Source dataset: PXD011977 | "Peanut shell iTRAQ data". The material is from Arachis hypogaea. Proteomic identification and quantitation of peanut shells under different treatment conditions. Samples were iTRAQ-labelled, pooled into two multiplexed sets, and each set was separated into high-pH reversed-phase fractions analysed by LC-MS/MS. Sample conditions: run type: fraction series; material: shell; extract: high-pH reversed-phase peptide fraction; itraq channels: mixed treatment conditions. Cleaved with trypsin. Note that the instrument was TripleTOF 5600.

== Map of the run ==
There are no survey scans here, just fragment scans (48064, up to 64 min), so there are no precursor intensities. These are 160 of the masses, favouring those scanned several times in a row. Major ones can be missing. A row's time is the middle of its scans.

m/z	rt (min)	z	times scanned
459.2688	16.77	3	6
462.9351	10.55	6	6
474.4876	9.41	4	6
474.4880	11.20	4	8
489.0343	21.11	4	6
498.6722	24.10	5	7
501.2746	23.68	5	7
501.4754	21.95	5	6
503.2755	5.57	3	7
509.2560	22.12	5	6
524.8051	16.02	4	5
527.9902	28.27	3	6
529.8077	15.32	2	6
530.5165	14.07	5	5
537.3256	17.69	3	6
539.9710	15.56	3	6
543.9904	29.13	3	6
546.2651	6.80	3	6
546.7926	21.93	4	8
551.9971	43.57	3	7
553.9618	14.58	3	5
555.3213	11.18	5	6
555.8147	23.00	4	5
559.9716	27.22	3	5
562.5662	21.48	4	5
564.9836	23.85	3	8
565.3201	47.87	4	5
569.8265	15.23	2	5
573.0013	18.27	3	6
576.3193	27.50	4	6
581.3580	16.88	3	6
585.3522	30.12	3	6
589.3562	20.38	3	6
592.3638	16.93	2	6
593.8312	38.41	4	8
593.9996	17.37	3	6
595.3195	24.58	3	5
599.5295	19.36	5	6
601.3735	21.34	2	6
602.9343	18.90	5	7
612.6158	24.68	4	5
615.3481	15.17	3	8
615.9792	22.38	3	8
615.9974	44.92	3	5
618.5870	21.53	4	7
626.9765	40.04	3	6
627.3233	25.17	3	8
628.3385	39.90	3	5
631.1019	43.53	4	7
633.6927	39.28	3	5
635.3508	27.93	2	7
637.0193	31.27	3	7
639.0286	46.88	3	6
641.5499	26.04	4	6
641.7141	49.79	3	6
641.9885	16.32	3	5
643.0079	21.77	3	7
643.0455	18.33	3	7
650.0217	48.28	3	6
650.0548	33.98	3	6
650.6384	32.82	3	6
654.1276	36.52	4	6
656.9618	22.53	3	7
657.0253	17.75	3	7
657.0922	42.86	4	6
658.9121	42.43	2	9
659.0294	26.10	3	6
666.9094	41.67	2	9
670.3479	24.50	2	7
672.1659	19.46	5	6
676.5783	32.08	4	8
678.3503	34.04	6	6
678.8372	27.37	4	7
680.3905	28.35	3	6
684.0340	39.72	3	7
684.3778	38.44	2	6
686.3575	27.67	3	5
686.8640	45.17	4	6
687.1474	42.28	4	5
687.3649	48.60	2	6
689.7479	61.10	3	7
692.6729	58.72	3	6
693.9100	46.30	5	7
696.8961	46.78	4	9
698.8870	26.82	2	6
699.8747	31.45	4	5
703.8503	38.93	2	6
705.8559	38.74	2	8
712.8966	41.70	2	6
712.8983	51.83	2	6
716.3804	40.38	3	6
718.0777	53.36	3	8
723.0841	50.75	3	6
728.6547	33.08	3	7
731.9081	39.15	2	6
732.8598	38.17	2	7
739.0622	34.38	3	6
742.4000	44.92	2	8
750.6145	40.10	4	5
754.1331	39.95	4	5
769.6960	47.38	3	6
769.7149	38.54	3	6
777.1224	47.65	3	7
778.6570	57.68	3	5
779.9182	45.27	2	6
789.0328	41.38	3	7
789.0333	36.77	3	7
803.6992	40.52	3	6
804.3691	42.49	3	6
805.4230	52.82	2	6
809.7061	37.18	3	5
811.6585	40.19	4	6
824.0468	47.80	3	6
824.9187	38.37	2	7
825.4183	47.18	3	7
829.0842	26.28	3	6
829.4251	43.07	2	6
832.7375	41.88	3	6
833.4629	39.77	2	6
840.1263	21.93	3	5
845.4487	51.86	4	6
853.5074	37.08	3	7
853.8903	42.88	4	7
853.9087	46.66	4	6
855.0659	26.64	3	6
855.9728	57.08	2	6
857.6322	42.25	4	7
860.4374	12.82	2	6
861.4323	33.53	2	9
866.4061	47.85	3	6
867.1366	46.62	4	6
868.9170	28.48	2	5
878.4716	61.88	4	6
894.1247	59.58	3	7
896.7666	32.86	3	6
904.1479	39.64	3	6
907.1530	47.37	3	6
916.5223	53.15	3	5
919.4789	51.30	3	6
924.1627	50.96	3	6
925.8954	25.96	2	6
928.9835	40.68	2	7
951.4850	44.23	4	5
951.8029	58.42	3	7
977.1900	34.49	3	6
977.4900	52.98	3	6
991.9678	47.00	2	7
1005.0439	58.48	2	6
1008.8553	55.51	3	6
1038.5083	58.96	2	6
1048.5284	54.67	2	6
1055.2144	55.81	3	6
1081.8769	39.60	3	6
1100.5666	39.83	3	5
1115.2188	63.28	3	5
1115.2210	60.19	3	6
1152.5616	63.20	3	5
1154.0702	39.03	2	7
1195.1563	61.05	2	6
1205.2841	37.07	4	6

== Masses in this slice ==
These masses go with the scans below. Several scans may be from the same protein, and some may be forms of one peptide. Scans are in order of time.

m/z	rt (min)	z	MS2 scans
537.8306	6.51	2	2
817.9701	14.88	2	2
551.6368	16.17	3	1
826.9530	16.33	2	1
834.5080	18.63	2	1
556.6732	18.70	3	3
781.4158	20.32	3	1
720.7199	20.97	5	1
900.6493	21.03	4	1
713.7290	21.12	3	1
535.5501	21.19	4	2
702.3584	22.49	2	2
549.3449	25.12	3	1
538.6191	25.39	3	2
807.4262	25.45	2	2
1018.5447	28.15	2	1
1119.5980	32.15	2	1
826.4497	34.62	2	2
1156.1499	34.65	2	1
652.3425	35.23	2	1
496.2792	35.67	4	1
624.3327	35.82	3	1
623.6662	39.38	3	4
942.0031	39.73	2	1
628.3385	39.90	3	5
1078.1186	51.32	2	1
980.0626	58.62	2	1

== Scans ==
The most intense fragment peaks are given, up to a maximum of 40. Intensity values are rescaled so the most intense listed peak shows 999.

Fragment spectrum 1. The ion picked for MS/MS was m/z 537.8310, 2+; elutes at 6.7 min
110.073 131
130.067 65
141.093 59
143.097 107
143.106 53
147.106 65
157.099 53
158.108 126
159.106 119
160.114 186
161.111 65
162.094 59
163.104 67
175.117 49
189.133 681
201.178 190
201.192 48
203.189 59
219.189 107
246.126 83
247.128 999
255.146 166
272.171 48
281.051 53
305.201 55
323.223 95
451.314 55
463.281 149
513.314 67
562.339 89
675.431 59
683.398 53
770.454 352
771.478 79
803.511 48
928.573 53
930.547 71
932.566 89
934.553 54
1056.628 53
Candidate peptides: {"[+304.2054]-SLGLQPR": "toss-up"}
Fragment ions: y2-NH3 (255.15) | b3 (562.34) | y4 (513.31) | b4 (675.43) | y1 (175.12) | y2 (272.17)

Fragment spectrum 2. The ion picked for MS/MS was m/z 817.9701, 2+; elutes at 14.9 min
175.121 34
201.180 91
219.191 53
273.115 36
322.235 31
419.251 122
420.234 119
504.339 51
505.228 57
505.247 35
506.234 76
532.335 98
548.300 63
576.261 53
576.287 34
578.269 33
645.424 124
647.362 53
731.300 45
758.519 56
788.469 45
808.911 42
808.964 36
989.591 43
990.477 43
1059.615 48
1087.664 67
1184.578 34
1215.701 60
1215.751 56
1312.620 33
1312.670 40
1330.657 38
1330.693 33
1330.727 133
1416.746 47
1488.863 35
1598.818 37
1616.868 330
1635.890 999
Candidate peptides: {"[+304.2054]-DQVTVTQVTIAR": "very likely"}
Fragment ions: b1 (420.23) | y10 (1087.66) | b2 (548.30) | y11 (1215.70) | b3 (647.36) | y7 (788.47) | parent-H2O²⁺ (808.96) | y1 (175.12)

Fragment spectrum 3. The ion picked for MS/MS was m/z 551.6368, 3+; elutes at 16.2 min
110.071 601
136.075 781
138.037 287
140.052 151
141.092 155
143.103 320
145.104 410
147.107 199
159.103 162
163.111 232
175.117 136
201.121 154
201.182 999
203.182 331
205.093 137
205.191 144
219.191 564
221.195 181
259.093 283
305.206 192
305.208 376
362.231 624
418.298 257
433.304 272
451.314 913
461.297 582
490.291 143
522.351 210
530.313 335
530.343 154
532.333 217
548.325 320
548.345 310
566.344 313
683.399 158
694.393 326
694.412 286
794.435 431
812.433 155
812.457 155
Candidate peptides: {"[+304.2054]-GVSYTFGADK[+304.2054]": "near certain"}
Fragment ions: y1 (451.31) | Imm-Y (136.08) | b1 (362.23) | b2 (461.30) | b5-H2O (794.44) | tag ion (305.21) | b3-H2O (530.31) | b3 (548.33) | y2 (566.34) | y4 (694.41) | a2 (433.30) | b5 (812.46)

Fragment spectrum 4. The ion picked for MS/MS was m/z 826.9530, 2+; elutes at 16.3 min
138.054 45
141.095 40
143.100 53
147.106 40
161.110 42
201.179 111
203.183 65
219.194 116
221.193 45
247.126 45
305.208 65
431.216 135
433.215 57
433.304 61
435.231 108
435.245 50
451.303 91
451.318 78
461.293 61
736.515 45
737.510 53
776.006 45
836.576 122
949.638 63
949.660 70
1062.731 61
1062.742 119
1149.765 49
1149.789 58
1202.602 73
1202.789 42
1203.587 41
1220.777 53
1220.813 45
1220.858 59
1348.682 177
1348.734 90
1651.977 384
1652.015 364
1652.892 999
Candidate peptides: {"[+304.2054]-GVSYTFGADK[+304.2054]": "toss-up"}
Fragment ions: y1 (451.32) | b9 (1202.60) | a2 (433.30)

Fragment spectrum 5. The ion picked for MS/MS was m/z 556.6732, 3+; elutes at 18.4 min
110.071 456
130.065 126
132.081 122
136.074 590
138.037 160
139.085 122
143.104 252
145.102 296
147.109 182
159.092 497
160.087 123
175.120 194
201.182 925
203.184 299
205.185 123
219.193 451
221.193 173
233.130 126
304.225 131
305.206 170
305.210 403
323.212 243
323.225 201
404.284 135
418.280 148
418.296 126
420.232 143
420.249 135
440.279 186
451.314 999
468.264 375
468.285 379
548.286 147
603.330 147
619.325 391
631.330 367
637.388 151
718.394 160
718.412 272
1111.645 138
Candidate peptides: {"[+304.2054]-DQAVLLATTK[+304.2054]": "very likely"}
Fragment ions: y1 (451.31) | b3 (619.33) | b4 (718.41) | b1 (420.23)

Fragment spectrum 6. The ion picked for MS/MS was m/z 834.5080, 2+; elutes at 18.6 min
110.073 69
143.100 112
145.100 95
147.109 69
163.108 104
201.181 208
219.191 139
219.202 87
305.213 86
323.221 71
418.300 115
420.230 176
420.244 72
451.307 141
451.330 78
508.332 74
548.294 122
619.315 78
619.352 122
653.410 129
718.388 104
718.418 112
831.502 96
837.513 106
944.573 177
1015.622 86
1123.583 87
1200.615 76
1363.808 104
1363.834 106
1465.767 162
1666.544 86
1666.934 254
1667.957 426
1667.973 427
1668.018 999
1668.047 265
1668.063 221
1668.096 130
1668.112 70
Candidate peptides: {"[+304.2054]-DQAVLLATTK[+304.2054]": "very likely"}
Fragment ions: b6 (944.57) | y3 (653.41) | b3 (619.35) | b2 (548.29) | b4 (718.42) | b5 (831.50) | b7 (1015.62) | y1 (451.33) | b1 (420.24)

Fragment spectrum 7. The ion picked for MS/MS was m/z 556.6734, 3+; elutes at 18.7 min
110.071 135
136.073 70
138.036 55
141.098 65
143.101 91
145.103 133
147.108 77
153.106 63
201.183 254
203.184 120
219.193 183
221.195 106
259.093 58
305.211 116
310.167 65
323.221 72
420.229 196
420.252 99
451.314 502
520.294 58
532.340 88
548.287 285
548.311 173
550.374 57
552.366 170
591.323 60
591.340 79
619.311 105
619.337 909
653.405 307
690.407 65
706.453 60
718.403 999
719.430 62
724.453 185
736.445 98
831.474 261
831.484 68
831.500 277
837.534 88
Same precursor as scan 5 and at about the same time. Shared peaks include that scan's b3, b4 and y1.
Candidate peptides: {"[+304.2054]-DQAVLLATTK[+304.2054]": "near certain"}
Fragment ions: b4 (718.40) | b3 (619.34) | y1 (451.31) | y3 (653.41) | y4 (724.45) | y2 (552.37) | tag ion (305.21) | y5 (837.53) | a3 (591.34) | b5 (831.48) | a4 (690.41) | y4-H2O (706.45) | a2 (520.29)

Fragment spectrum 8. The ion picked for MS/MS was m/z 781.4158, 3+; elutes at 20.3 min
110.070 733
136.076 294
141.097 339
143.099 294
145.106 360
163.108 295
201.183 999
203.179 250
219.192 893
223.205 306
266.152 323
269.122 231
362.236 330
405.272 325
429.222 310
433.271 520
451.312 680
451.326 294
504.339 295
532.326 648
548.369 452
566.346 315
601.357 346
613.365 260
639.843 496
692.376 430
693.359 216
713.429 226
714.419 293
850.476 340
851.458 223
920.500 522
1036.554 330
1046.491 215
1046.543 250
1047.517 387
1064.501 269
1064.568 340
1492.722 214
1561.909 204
Candidate peptides: {"[+304.2054]-GAVC[+57.0215]LDGSPPAYHFDK[+304.2054]": "very likely"}
Fragment ions: Imm-H (110.07) | y1 (451.31) | b2 (433.27) | y8²⁺ (639.84) | b4 (692.38) | y4 (850.48) | b1 (362.24) | a2 (405.27) | int(PPA) (266.15) | y2 (566.35) | a3 (504.34) | Imm-Y (136.08) | b8-H2O (1046.54) | b12 (1492.72)

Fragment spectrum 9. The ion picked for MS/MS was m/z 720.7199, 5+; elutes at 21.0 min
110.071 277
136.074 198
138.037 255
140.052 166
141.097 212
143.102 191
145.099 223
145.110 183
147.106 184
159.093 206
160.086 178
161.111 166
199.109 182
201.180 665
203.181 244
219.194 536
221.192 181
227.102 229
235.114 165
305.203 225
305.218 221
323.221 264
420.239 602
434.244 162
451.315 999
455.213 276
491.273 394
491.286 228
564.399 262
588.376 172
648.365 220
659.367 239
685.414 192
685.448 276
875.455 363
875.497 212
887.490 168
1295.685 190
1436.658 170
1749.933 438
Candidate peptides: {"[+304.2054]-DAPADDSSAAADPESSADWDDFGDSDPHK[+304.2054]": "very likely"}
Fragment ions: y1 (451.32) | b1 (420.24) | b2 (491.27) | Imm-H (110.07) | b4 (659.37) | Imm-W (159.09) | y2 (588.38) | y10 (1436.66) | y5 (887.49)

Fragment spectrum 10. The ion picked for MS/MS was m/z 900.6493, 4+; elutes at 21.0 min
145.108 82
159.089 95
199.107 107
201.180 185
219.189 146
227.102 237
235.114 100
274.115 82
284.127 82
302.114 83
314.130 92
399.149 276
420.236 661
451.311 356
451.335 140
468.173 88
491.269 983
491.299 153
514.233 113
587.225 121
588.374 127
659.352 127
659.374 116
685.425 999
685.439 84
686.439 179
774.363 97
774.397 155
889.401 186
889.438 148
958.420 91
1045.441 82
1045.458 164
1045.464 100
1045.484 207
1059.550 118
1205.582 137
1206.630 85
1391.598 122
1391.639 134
The same neutral mass as scan 9, in a different charge state and at about the same time. Recurring here: scan 9's b1, b2, b4, y1 and y2.
Candidate peptides: {"[+304.2054]-DAPADDSSAAADPESSADWDDFGDSDPHK[+304.2054]": "very likely"}
Fragment ions: y3 (685.43) | b2 (491.27) | b1 (420.24) | y1 (451.31) | int(PE) (227.10) | b5 (774.40) | b6 (889.44) | b10 (1205.58) | b12 (1391.64) | y2 (588.37) | y7 (1059.55) | b4 (659.37) | int(PE-CO) (199.11) | b8-H2O (1045.46) | Imm-W (159.09) | int(DW) (302.11) | int(PAD) (284.13)

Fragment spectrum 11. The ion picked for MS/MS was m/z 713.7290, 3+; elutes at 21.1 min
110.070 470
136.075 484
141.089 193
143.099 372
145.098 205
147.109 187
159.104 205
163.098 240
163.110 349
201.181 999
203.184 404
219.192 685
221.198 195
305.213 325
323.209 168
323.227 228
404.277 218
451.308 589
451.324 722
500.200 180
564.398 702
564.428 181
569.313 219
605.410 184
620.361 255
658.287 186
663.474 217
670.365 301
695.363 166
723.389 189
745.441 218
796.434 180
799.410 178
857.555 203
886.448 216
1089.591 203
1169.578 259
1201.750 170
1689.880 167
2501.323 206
Candidate peptides: {"[+304.2054]-TYTPTADDIGHVLK[+304.2054]": "near certain"}
Fragment ions: y1 (451.32) | y2 (564.40) | Imm-Y (136.08) | Imm-H (110.07) | tag ion (305.21) | b3 (670.37) | b8 (1169.58) | b2 (569.31) | y3 (663.47) | y5 (857.56) | int(PTADD) (500.20)

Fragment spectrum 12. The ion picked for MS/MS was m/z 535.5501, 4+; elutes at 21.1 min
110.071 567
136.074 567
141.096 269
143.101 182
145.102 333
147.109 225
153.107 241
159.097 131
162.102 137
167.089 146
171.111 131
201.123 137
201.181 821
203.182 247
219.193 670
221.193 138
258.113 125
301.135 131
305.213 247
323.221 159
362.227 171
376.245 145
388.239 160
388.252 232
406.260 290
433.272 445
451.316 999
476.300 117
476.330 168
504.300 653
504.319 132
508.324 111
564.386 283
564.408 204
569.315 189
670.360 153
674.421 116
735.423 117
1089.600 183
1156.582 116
The same neutral mass as scan 11, in a different charge state and at about the same time. Recurring here: that scan's b2, b3, y1 and y2.
Candidate peptides: {"[+304.2054]-TYTPTADDIGHVLK[+304.2054]": "very likely"}
Fragment ions: y1 (451.32) | Imm-H (110.07) | Imm-Y (136.07) | b1 (406.26) | tag ion (305.21) | y2 (564.41) | b2 (569.32) | b3 (670.36) | y11²⁺ (735.42)

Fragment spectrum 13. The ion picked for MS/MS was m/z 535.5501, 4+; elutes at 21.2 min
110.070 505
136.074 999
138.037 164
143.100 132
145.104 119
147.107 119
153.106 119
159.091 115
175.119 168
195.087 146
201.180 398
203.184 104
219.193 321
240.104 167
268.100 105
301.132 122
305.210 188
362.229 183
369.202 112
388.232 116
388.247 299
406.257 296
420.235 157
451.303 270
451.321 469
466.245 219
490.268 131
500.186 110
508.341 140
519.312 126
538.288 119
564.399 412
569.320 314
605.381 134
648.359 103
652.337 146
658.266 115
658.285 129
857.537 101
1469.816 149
The same precursor as scan 12 and at about the same time. The peaks in common include scan 12's b1, b2 and y2.
Candidate peptides: {"[+304.2054]-TYTPTADDIGHVLK[+304.2054]": "very likely"}
Fragment ions: Imm-Y (136.07) | Imm-H (110.07) | y2 (564.40) | b2 (569.32) | b1 (406.26) | tag ion (305.21) | y11 (1469.82) | y5 (857.54)

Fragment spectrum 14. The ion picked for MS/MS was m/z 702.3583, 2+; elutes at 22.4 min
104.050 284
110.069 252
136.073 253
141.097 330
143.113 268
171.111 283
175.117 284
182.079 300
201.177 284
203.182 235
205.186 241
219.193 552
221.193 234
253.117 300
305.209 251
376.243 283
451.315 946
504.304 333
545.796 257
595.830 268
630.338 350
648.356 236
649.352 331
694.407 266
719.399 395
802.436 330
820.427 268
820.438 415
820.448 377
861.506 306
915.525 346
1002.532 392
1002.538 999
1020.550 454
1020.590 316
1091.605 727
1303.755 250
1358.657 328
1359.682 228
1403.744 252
Candidate peptides: {"[+304.2054]-AGAGSATLSMAY": "near certain"}
Fragment ions: b9-H2O (1002.54) | b9 (1020.55) | b6 (719.40) | b7 (820.45) | b5-H2O (630.34) | b8-H2O (915.53) | b3 (504.30) | b7-H2O (802.44) | y1 (182.08) | y2 (253.12) | Imm-M (104.05) | b1 (376.24) | Imm-Y (136.07) | tag ion (305.21) | b5 (648.36)

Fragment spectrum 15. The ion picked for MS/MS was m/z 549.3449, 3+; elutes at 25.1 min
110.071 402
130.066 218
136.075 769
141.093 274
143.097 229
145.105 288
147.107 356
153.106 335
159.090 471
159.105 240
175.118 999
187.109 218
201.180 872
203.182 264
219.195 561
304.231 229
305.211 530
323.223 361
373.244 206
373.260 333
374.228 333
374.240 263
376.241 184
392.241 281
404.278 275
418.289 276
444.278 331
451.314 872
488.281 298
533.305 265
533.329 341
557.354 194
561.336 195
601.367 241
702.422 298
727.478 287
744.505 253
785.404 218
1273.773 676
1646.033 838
Candidate peptides: {"[+304.2054]-RLLGVTTLDVVR": "near certain"}
Fragment ions: y1 (175.12) | parent (1646.03) | b9 (1273.77) | tag ion (305.21) | y3 (373.26) | y4 (488.28) | y6 (702.42) | b4-NH3 (727.48) | b4 (744.51) | y5 (601.37)

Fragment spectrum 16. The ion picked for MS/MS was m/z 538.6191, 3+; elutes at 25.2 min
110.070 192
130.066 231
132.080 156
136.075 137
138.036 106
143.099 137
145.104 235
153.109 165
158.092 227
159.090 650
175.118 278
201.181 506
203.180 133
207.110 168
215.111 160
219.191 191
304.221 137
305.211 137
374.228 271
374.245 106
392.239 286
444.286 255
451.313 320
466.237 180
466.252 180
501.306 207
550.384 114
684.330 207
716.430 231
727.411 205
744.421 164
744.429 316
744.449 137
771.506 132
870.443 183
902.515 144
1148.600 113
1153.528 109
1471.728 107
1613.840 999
Candidate peptides: {"[+304.2054]-RGPEWFASFGR": "very likely"}
Fragment ions: parent (1613.84) | Imm-W (159.09) | b4 (744.43) | y1 (175.12) | a4 (716.43) | y1-NH3 (158.09) | y6 (684.33) | b2-NH3 (501.31) | b4-NH3 (727.41) | y4 (466.24) | y2-NH3 (215.11) | tag ion (305.21) | b7 (1148.60) | y10 (1153.53)

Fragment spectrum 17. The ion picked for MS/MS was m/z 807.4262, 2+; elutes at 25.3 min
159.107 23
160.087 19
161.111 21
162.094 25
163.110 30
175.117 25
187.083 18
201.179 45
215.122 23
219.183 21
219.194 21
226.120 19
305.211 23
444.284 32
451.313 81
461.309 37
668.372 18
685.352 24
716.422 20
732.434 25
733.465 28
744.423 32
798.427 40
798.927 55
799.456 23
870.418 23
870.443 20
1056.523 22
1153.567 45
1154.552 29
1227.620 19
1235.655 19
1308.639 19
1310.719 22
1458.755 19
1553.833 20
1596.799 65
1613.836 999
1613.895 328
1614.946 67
Candidate peptides: {"[+304.2054]-RGPEWFASFGR": "very likely"}
Fragment ions: parent (1613.84) | b1 (461.31) | b4 (744.42) | y1 (175.12) | y7 (870.42) | tag ion (305.21)

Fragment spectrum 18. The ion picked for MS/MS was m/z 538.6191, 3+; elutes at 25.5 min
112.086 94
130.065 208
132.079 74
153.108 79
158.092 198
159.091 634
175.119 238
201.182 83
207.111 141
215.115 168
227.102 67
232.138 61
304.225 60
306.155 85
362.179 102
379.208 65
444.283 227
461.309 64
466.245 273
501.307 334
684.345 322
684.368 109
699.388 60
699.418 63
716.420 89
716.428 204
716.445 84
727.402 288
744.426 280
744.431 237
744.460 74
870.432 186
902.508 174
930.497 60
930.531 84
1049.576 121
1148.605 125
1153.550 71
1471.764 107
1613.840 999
Same precursor as scan 16 and at about the same time. Recurring here: scan 16's b4, b7, y1, y4, y6 and y10.
Candidate peptides: {"[+304.2054]-RGPEWFASFGR": "near certain"}
Fragment ions: parent (1613.84) | Imm-W (159.09) | b2-NH3 (501.31) | y6 (684.35) | b4-NH3 (727.40) | y4 (466.25) | y1 (175.12) | b4 (744.43) | y1-NH3 (158.09) | y7 (870.43) | a5 (902.51) | y2-NH3 (215.12) | b7 (1148.61) | y3-NH3 (362.18) | Imm-R-NH3 (112.09) | y10 (1153.55) | int(PE) (227.10) | y3 (379.21) | b1 (461.31) | y2 (232.14) | b5 (930.50)

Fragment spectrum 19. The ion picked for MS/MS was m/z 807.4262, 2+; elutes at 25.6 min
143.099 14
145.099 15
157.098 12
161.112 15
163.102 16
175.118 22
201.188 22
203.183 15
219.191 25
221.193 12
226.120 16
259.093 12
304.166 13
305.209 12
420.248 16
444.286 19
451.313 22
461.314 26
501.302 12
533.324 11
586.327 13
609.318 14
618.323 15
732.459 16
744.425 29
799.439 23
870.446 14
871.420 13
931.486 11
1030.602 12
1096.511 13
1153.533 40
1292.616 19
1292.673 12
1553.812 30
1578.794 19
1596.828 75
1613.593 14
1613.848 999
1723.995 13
The same precursor as scan 17 and at about the same time. The peaks in common include that scan's b1, b4 and y1.
Candidate peptides: {"[+304.2054]-RGPEWFASFGR": "very likely"}
Fragment ions: y10 (1153.53) | b4 (744.43) | b1 (461.31) | y1 (175.12) | b8²⁺ (618.32) | b8-H2O²⁺ (609.32) | y9 (1096.51) | tag ion (305.21) | b2-NH3 (501.30)

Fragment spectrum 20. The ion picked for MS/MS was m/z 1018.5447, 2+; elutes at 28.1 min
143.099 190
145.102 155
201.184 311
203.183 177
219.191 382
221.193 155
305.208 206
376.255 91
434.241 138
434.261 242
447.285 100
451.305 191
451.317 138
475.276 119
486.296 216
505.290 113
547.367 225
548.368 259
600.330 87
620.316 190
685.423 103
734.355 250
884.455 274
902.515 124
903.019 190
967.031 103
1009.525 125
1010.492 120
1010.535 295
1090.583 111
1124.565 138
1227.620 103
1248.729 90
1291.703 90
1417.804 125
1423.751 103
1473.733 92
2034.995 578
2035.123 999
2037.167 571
Candidate peptides: {"[+304.2054]-EAN[+0.9840]NLYNLNSFK[+304.2054]": "near certain"}
Fragment ions: b4 (734.36) | b1 (434.26) | b3 (620.32) | y1 (451.32) | b7 (1124.57) | parent-H2O²⁺ (1009.53) | b6 (1010.49) | b2 (505.29) | y3 (685.42)

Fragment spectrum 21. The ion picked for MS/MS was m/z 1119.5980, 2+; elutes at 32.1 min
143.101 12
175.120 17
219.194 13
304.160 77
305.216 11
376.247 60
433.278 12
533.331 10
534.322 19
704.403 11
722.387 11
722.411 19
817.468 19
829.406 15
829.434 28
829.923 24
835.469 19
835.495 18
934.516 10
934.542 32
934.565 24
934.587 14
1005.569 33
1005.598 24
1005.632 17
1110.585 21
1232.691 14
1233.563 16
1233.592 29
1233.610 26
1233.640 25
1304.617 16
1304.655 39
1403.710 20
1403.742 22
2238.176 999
Candidate peptides: {"[+304.2054]-AGTTSIVAPEAGFVTLDER": "near certain"}
Fragment ions: y2 (304.16) | b1 (376.25) | y12 (1304.66) | b7 (934.54) | y11 (1233.61) | b8 (1005.60) | parent-H2O²⁺ (1110.59) | y13 (1403.71) | b6-H2O (817.47) | b3 (534.32) | b6 (835.50) | y1 (175.12) | b2 (433.28) | b5 (722.39)

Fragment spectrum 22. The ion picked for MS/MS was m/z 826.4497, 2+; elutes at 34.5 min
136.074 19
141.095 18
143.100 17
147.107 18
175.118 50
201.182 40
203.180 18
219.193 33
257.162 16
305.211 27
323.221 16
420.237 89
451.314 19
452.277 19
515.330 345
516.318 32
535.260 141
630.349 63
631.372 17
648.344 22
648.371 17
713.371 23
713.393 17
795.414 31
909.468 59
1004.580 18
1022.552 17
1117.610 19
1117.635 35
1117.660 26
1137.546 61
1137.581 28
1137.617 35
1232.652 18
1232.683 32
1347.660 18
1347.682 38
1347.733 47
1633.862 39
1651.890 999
Candidate peptides: {"[+304.2054]-DDLFNIN[+0.9840]AGIVR": "near certain"}
Fragment ions: parent (1651.89) | y5 (515.33) | b2 (535.26) | b1 (420.24) | y6 (630.35) | b5 (909.47) | y1 (175.12) | y10 (1117.64) | b4 (795.41) | b7 (1137.58) | tag ion (305.21) | b3 (648.34) | y11 (1232.65) | b6 (1022.55) | y2-NH3 (257.16)

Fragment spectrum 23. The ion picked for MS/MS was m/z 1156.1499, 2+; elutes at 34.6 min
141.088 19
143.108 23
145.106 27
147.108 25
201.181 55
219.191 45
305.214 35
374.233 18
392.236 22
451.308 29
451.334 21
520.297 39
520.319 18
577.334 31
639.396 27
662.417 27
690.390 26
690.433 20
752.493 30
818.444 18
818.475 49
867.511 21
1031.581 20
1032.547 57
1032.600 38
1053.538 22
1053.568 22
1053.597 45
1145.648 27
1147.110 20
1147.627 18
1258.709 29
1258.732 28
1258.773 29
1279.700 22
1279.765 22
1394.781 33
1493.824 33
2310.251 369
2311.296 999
Candidate peptides: {"[+304.2054]-SQGLQVDLLGEDLTSK[+304.2054]": "near certain"}
Fragment ions: parent (2311.30) | b7 (1032.55) | b5 (818.48) | b2 (520.30) | tag ion (305.21) | y10 (1394.78) | y11 (1493.82) | b3 (577.33) | y4 (752.49) | b9 (1258.73) | y3 (639.40) | b8 (1145.65) | y9 (1279.77) | y7 (1053.57) | y5 (867.51) | parent-NH3²⁺ (1147.63)

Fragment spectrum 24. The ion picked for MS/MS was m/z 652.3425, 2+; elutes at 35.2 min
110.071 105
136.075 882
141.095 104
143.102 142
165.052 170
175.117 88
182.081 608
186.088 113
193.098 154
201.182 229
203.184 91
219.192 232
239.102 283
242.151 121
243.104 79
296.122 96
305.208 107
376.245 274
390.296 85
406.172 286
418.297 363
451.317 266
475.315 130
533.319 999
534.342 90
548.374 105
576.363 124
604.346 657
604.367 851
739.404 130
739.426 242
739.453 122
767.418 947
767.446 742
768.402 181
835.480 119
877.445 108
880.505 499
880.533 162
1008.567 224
Candidate peptides: {"[+304.2054]-LN[+0.9840]AYIQGGY": "near certain"}
Fragment ions: b2 (533.32) | b4 (767.42) | Imm-Y (136.08) | b3 (604.37) | y1 (182.08) | b5 (880.51) | b1 (418.30) | y4-H2O (406.17) | y2 (239.10) | a4 (739.43) | b6 (1008.57) | a3 (576.36) | int(IQ) (242.15) | int(QG) (186.09) | y3 (296.12) | a1 (390.30)

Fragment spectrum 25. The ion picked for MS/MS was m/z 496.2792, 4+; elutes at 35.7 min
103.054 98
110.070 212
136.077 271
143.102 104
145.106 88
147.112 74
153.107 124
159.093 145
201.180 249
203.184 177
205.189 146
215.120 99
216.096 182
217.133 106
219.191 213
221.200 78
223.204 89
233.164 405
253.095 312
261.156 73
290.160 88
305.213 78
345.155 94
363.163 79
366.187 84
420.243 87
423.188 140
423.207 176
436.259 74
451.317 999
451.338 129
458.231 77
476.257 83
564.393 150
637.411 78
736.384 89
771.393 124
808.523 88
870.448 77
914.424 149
Candidate peptides: {"IFTNLYGLHDPFLK[+304.2054]": "likely"}
Fragment ions: y1 (451.32) | a2 (233.16) | Imm-Y (136.08) | Imm-H (110.07) | y2 (564.39) | int(FTN-H2O) (345.16) | y4 (808.52) | b4 (476.26) | int(FTN) (363.16) | tag ion (305.21) | b2 (261.16)

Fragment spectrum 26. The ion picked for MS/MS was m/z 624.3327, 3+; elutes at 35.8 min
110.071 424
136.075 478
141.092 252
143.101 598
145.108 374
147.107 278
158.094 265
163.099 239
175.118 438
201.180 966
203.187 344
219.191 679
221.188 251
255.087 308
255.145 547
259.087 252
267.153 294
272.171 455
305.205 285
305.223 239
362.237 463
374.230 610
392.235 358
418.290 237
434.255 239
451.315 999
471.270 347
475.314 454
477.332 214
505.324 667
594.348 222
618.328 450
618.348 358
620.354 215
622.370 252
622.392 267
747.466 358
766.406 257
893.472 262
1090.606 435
Candidate peptides: {"[+304.2054]-SILEC[+57.0215]AQFFAQPR": "near certain"}
Fragment ions: b2 (505.32) | y2-NH3 (255.15) | y2 (272.17) | y5 (618.33) | y1 (175.12) | b4 (747.47) | y4 (471.27) | y1-NH3 (158.09) | y7 (893.47) | a2 (477.33)

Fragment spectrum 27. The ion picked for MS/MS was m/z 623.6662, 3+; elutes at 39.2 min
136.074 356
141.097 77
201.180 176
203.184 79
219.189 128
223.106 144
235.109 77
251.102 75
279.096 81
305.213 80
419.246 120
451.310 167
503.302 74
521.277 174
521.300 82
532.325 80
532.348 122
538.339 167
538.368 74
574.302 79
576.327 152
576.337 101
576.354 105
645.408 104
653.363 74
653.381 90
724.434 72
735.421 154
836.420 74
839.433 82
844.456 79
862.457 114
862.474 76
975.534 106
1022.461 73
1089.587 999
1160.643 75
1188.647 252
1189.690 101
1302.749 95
Candidate peptides: {"[+304.2054]-TN[+0.9840]FLSALSGVGSSPAR": "long shot"}
Fragment ions: b2 (521.28) | tag ion (305.21) | y6 (574.30)

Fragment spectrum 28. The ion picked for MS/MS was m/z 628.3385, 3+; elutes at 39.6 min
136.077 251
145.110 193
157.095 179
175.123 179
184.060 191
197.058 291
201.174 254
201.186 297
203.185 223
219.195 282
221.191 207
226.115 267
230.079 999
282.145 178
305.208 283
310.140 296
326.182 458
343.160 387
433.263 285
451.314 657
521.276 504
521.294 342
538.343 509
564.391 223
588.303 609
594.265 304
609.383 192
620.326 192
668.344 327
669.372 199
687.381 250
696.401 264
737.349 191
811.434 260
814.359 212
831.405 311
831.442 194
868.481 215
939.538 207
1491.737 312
Candidate peptides: {"[+304.2054]-TN[+0.9840]FLSALSGVGSTPAR": "toss-up"}
Fragment ions: y6 (588.30) | y3-NH3 (326.18) | b2 (521.29) | b3 (668.34) | y7 (687.38) | b5 (868.48) | y7-H2O (669.37) | y9 (831.44) | y1 (175.12)

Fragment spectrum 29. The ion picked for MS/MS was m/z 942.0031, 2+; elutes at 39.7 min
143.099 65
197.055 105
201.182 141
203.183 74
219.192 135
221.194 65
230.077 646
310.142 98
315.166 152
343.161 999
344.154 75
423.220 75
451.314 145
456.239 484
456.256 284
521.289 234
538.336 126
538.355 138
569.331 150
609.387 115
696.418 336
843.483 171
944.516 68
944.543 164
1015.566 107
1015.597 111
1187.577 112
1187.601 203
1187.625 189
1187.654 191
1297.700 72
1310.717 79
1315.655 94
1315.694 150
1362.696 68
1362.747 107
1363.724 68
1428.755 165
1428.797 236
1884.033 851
Candidate peptides: {"[+304.2054]-TN[+0.9840]FLSALSGVGSTPAR": "toss-up"}
Fragment ions: b2 (521.29) | y11 (1015.57) | y14 (1362.75) | y10 (944.52)

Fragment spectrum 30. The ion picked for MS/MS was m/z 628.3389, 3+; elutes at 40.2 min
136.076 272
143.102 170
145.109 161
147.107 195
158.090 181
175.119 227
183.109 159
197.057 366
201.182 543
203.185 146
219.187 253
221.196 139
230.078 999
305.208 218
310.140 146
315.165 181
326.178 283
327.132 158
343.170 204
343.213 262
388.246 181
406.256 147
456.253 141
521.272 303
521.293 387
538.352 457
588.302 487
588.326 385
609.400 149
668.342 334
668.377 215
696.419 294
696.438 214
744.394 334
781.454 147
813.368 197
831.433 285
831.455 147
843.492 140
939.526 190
Candidate peptides: {"[+304.2054]-TN[+0.9840]FLSALSGVGSTPAR": "near certain"}
Fragment ions: y6 (588.30) | b2 (521.29) | y8 (744.39) | y9 (831.43) | y3-NH3 (326.18) | y3 (343.21) | y1 (175.12) | b6 (939.53) | y1-NH3 (158.09) | b1 (406.26) | b4 (781.45)

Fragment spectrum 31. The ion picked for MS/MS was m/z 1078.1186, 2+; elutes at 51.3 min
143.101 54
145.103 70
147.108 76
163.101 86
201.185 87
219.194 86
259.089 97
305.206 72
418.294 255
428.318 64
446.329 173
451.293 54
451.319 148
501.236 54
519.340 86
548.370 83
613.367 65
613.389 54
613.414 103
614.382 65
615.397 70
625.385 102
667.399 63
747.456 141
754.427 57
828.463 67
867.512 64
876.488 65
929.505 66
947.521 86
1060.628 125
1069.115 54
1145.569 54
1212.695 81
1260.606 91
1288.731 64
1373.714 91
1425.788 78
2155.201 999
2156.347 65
Candidate peptides: {"[+304.2054]-LTLDEALLDLESSK[+304.2054]": "near certain"}
Fragment ions: b1 (418.29) | y1 (451.32) | b4 (747.46) | b7 (1060.63) | y3 (625.39) | b2 (519.34) | b6 (947.52) | b5 (876.49) | y5 (867.51) | b9 (1288.73) | y4 (754.43) | parent-H2O²⁺ (1069.12)

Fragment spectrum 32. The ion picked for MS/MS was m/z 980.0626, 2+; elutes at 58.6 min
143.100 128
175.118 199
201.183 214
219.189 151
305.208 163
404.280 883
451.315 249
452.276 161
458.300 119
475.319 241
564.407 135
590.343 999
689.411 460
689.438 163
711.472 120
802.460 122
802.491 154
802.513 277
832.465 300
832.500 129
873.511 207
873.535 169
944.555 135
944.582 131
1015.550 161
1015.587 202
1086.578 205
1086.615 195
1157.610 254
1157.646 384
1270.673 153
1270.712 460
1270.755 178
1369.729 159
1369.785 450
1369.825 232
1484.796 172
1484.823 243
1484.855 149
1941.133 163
Candidate peptides: {"[+304.2054]-VADVIAAANTAAEVALR": "near certain"}
Fragment ions: b3 (590.34) | b1 (404.28) | b4 (689.41) | y13 (1270.71) | y14 (1369.79) | y12 (1157.61) | b2 (475.32) | y11 (1086.58) | y1 (175.12) | y15 (1484.80) | b6 (873.54) | y10 (1015.55) | b5 (802.49) | b7 (944.58) | y4 (458.30)

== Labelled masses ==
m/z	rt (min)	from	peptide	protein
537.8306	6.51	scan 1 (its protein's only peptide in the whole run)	[+304.2054]-SLGLQPR (uncertain)	Homeobox-leucine zipper protein (A0A444Z5I1), if the peptide is right (rests on one peptide)
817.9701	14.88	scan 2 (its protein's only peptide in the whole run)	[+304.2054]-DQVTVTQVTIAR	Prefoldin subunit 3 (A0A445AWC4) (rests on one peptide)
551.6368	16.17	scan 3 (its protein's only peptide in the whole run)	[+304.2054]-GVSYTFGADK[+304.2054]	Serine/threonine-protein phosphatase (A0A6B9V7B2) (rests on one peptide)
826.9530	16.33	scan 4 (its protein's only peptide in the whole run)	[+304.2054]-GVSYTFGADK[+304.2054] (uncertain)	Serine/threonine-protein phosphatase (A0A6B9V7B2), if the peptide is right (rests on one peptide)
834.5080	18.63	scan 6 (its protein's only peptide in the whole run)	[+304.2054]-DQAVLLATTK[+304.2054]	Ribosomal eL28/Mak16 domain-containing protein (A0A445CFG7) (rests on one peptide)
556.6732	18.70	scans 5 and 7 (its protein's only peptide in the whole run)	[+304.2054]-DQAVLLATTK[+304.2054]	Ribosomal eL28/Mak16 domain-containing protein (A0A445CFG7) (rests on one peptide)
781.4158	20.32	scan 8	[+304.2054]-GAVC[+57.0215]LDGSPPAYHFDK[+304.2054]	Pectin acetylesterase (A0A445ETU5)
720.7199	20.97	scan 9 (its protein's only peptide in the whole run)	[+304.2054]-DAPADDSSAAADPESSADWDDFGDSDPHK[+304.2054]	ERAD-associated E3 ubiquitin-protein ligase component HRD3A (A0A445DNC3) (rests on one peptide)
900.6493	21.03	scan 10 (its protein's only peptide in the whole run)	[+304.2054]-DAPADDSSAAADPESSADWDDFGDSDPHK[+304.2054]	ERAD-associated E3 ubiquitin-protein ligase component HRD3A (A0A445DNC3) (rests on one peptide)
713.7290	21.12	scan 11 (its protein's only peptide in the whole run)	[+304.2054]-TYTPTADDIGHVLK[+304.2054]	poly(A)-specific ribonuclease (A0A445CX71) (rests on one peptide)
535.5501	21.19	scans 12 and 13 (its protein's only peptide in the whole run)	[+304.2054]-TYTPTADDIGHVLK[+304.2054]	poly(A)-specific ribonuclease (A0A445CX71) (rests on one peptide)
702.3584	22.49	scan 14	[+304.2054]-AGAGSATLSMAY	malate dehydrogenase (A0A445EJG0)
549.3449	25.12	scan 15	[+304.2054]-RLLGVTTLDVVR	a variant or close relative of malate dehydrogenase (A0A445EJG0)
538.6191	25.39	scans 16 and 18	[+304.2054]-RGPEWFASFGR	NADH dehydrogenase [ubiquinone] flavoprotein 1, mitochondrial (A0A6B9VDM5)
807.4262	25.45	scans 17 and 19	[+304.2054]-RGPEWFASFGR	NADH dehydrogenase [ubiquinone] flavoprotein 1, mitochondrial (A0A6B9VDM5)
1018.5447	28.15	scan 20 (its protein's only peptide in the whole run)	[+304.2054]-EAN[+0.9840]NLYNLNSFK[+304.2054]	Ribosomal eL28/Mak16 domain-containing protein (A0A445CFG7) (rests on one peptide)
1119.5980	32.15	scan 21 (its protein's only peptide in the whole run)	[+304.2054]-AGTTSIVAPEAGFVTLDER	Glutamate--tRNA ligase, chloroplastic/mitochondrial (A0A444XEB9) (rests on one peptide)
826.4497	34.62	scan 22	[+304.2054]-DDLFNIN[+0.9840]AGIVR	malate dehydrogenase (A0A445EJG0)
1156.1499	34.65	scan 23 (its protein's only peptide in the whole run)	[+304.2054]-SQGLQVDLLGEDLTSK[+304.2054]	5-amino-6-(5-phosphoribosylamino)uracil reductase (A0A445DCR2) (rests on one peptide)
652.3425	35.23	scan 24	[+304.2054]-LN[+0.9840]AYIQGGY	CBS domain-containing protein (A0A445AM64)
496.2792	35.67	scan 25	IFTNLYGLHDPFLK[+304.2054] (uncertain)	NADH dehydrogenase [ubiquinone] flavoprotein 1, mitochondrial (A0A6B9VDM5), if the peptide is right
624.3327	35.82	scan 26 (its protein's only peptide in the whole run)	[+304.2054]-SILEC[+57.0215]AQFFAQPR	Leucine-rich repeat-containing N-terminal plant-type domain-containing protein (A0A445CXU5) (rests on one peptide)
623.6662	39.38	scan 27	[+304.2054]-TN[+0.9840]FLSALSGVGSSPAR (only a guess)	a variant or close relative of Pectin acetylesterase (A0A445ETU5), if the peptide is right
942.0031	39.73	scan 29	[+304.2054]-TN[+0.9840]FLSALSGVGSTPAR (uncertain)	Pectin acetylesterase (A0A445ETU5), if the peptide is right
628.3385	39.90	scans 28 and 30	[+304.2054]-TN[+0.9840]FLSALSGVGSTPAR	Pectin acetylesterase (A0A445ETU5)
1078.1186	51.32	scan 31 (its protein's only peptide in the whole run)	[+304.2054]-LTLDEALLDLESSK[+304.2054]	MalT-like TPR region domain-containing protein (A0A444ZNK0) (rests on one peptide)
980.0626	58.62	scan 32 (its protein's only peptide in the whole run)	[+304.2054]-VADVIAAANTAAEVALR	ERBB-3 BINDING PROTEIN 1 (A0A445AKL9) (rests on one peptide)

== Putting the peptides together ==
- Scans 5, 6, 7 and 20: 2 peptides of Ribosomal eL28/Mak16 domain-containing protein (Ahy_A07g036178, A0A445CFG7). These scans cover residues 59-70 and 88-97 of its 173 residues.
- Scans 8 and 30: 2 peptides of Pectin acetylesterase (Ahy_A01g003776, A0A445ETU5). These scans cover residues 107-122 and 380-395 of its 466 residues. Scans 27, 28 and 29 may belong here too.
- Scans 14, 15 and 22: 3 peptides of malate dehydrogenase (Ahy_A01g000092, A0A445EJG0) or of its close relatives.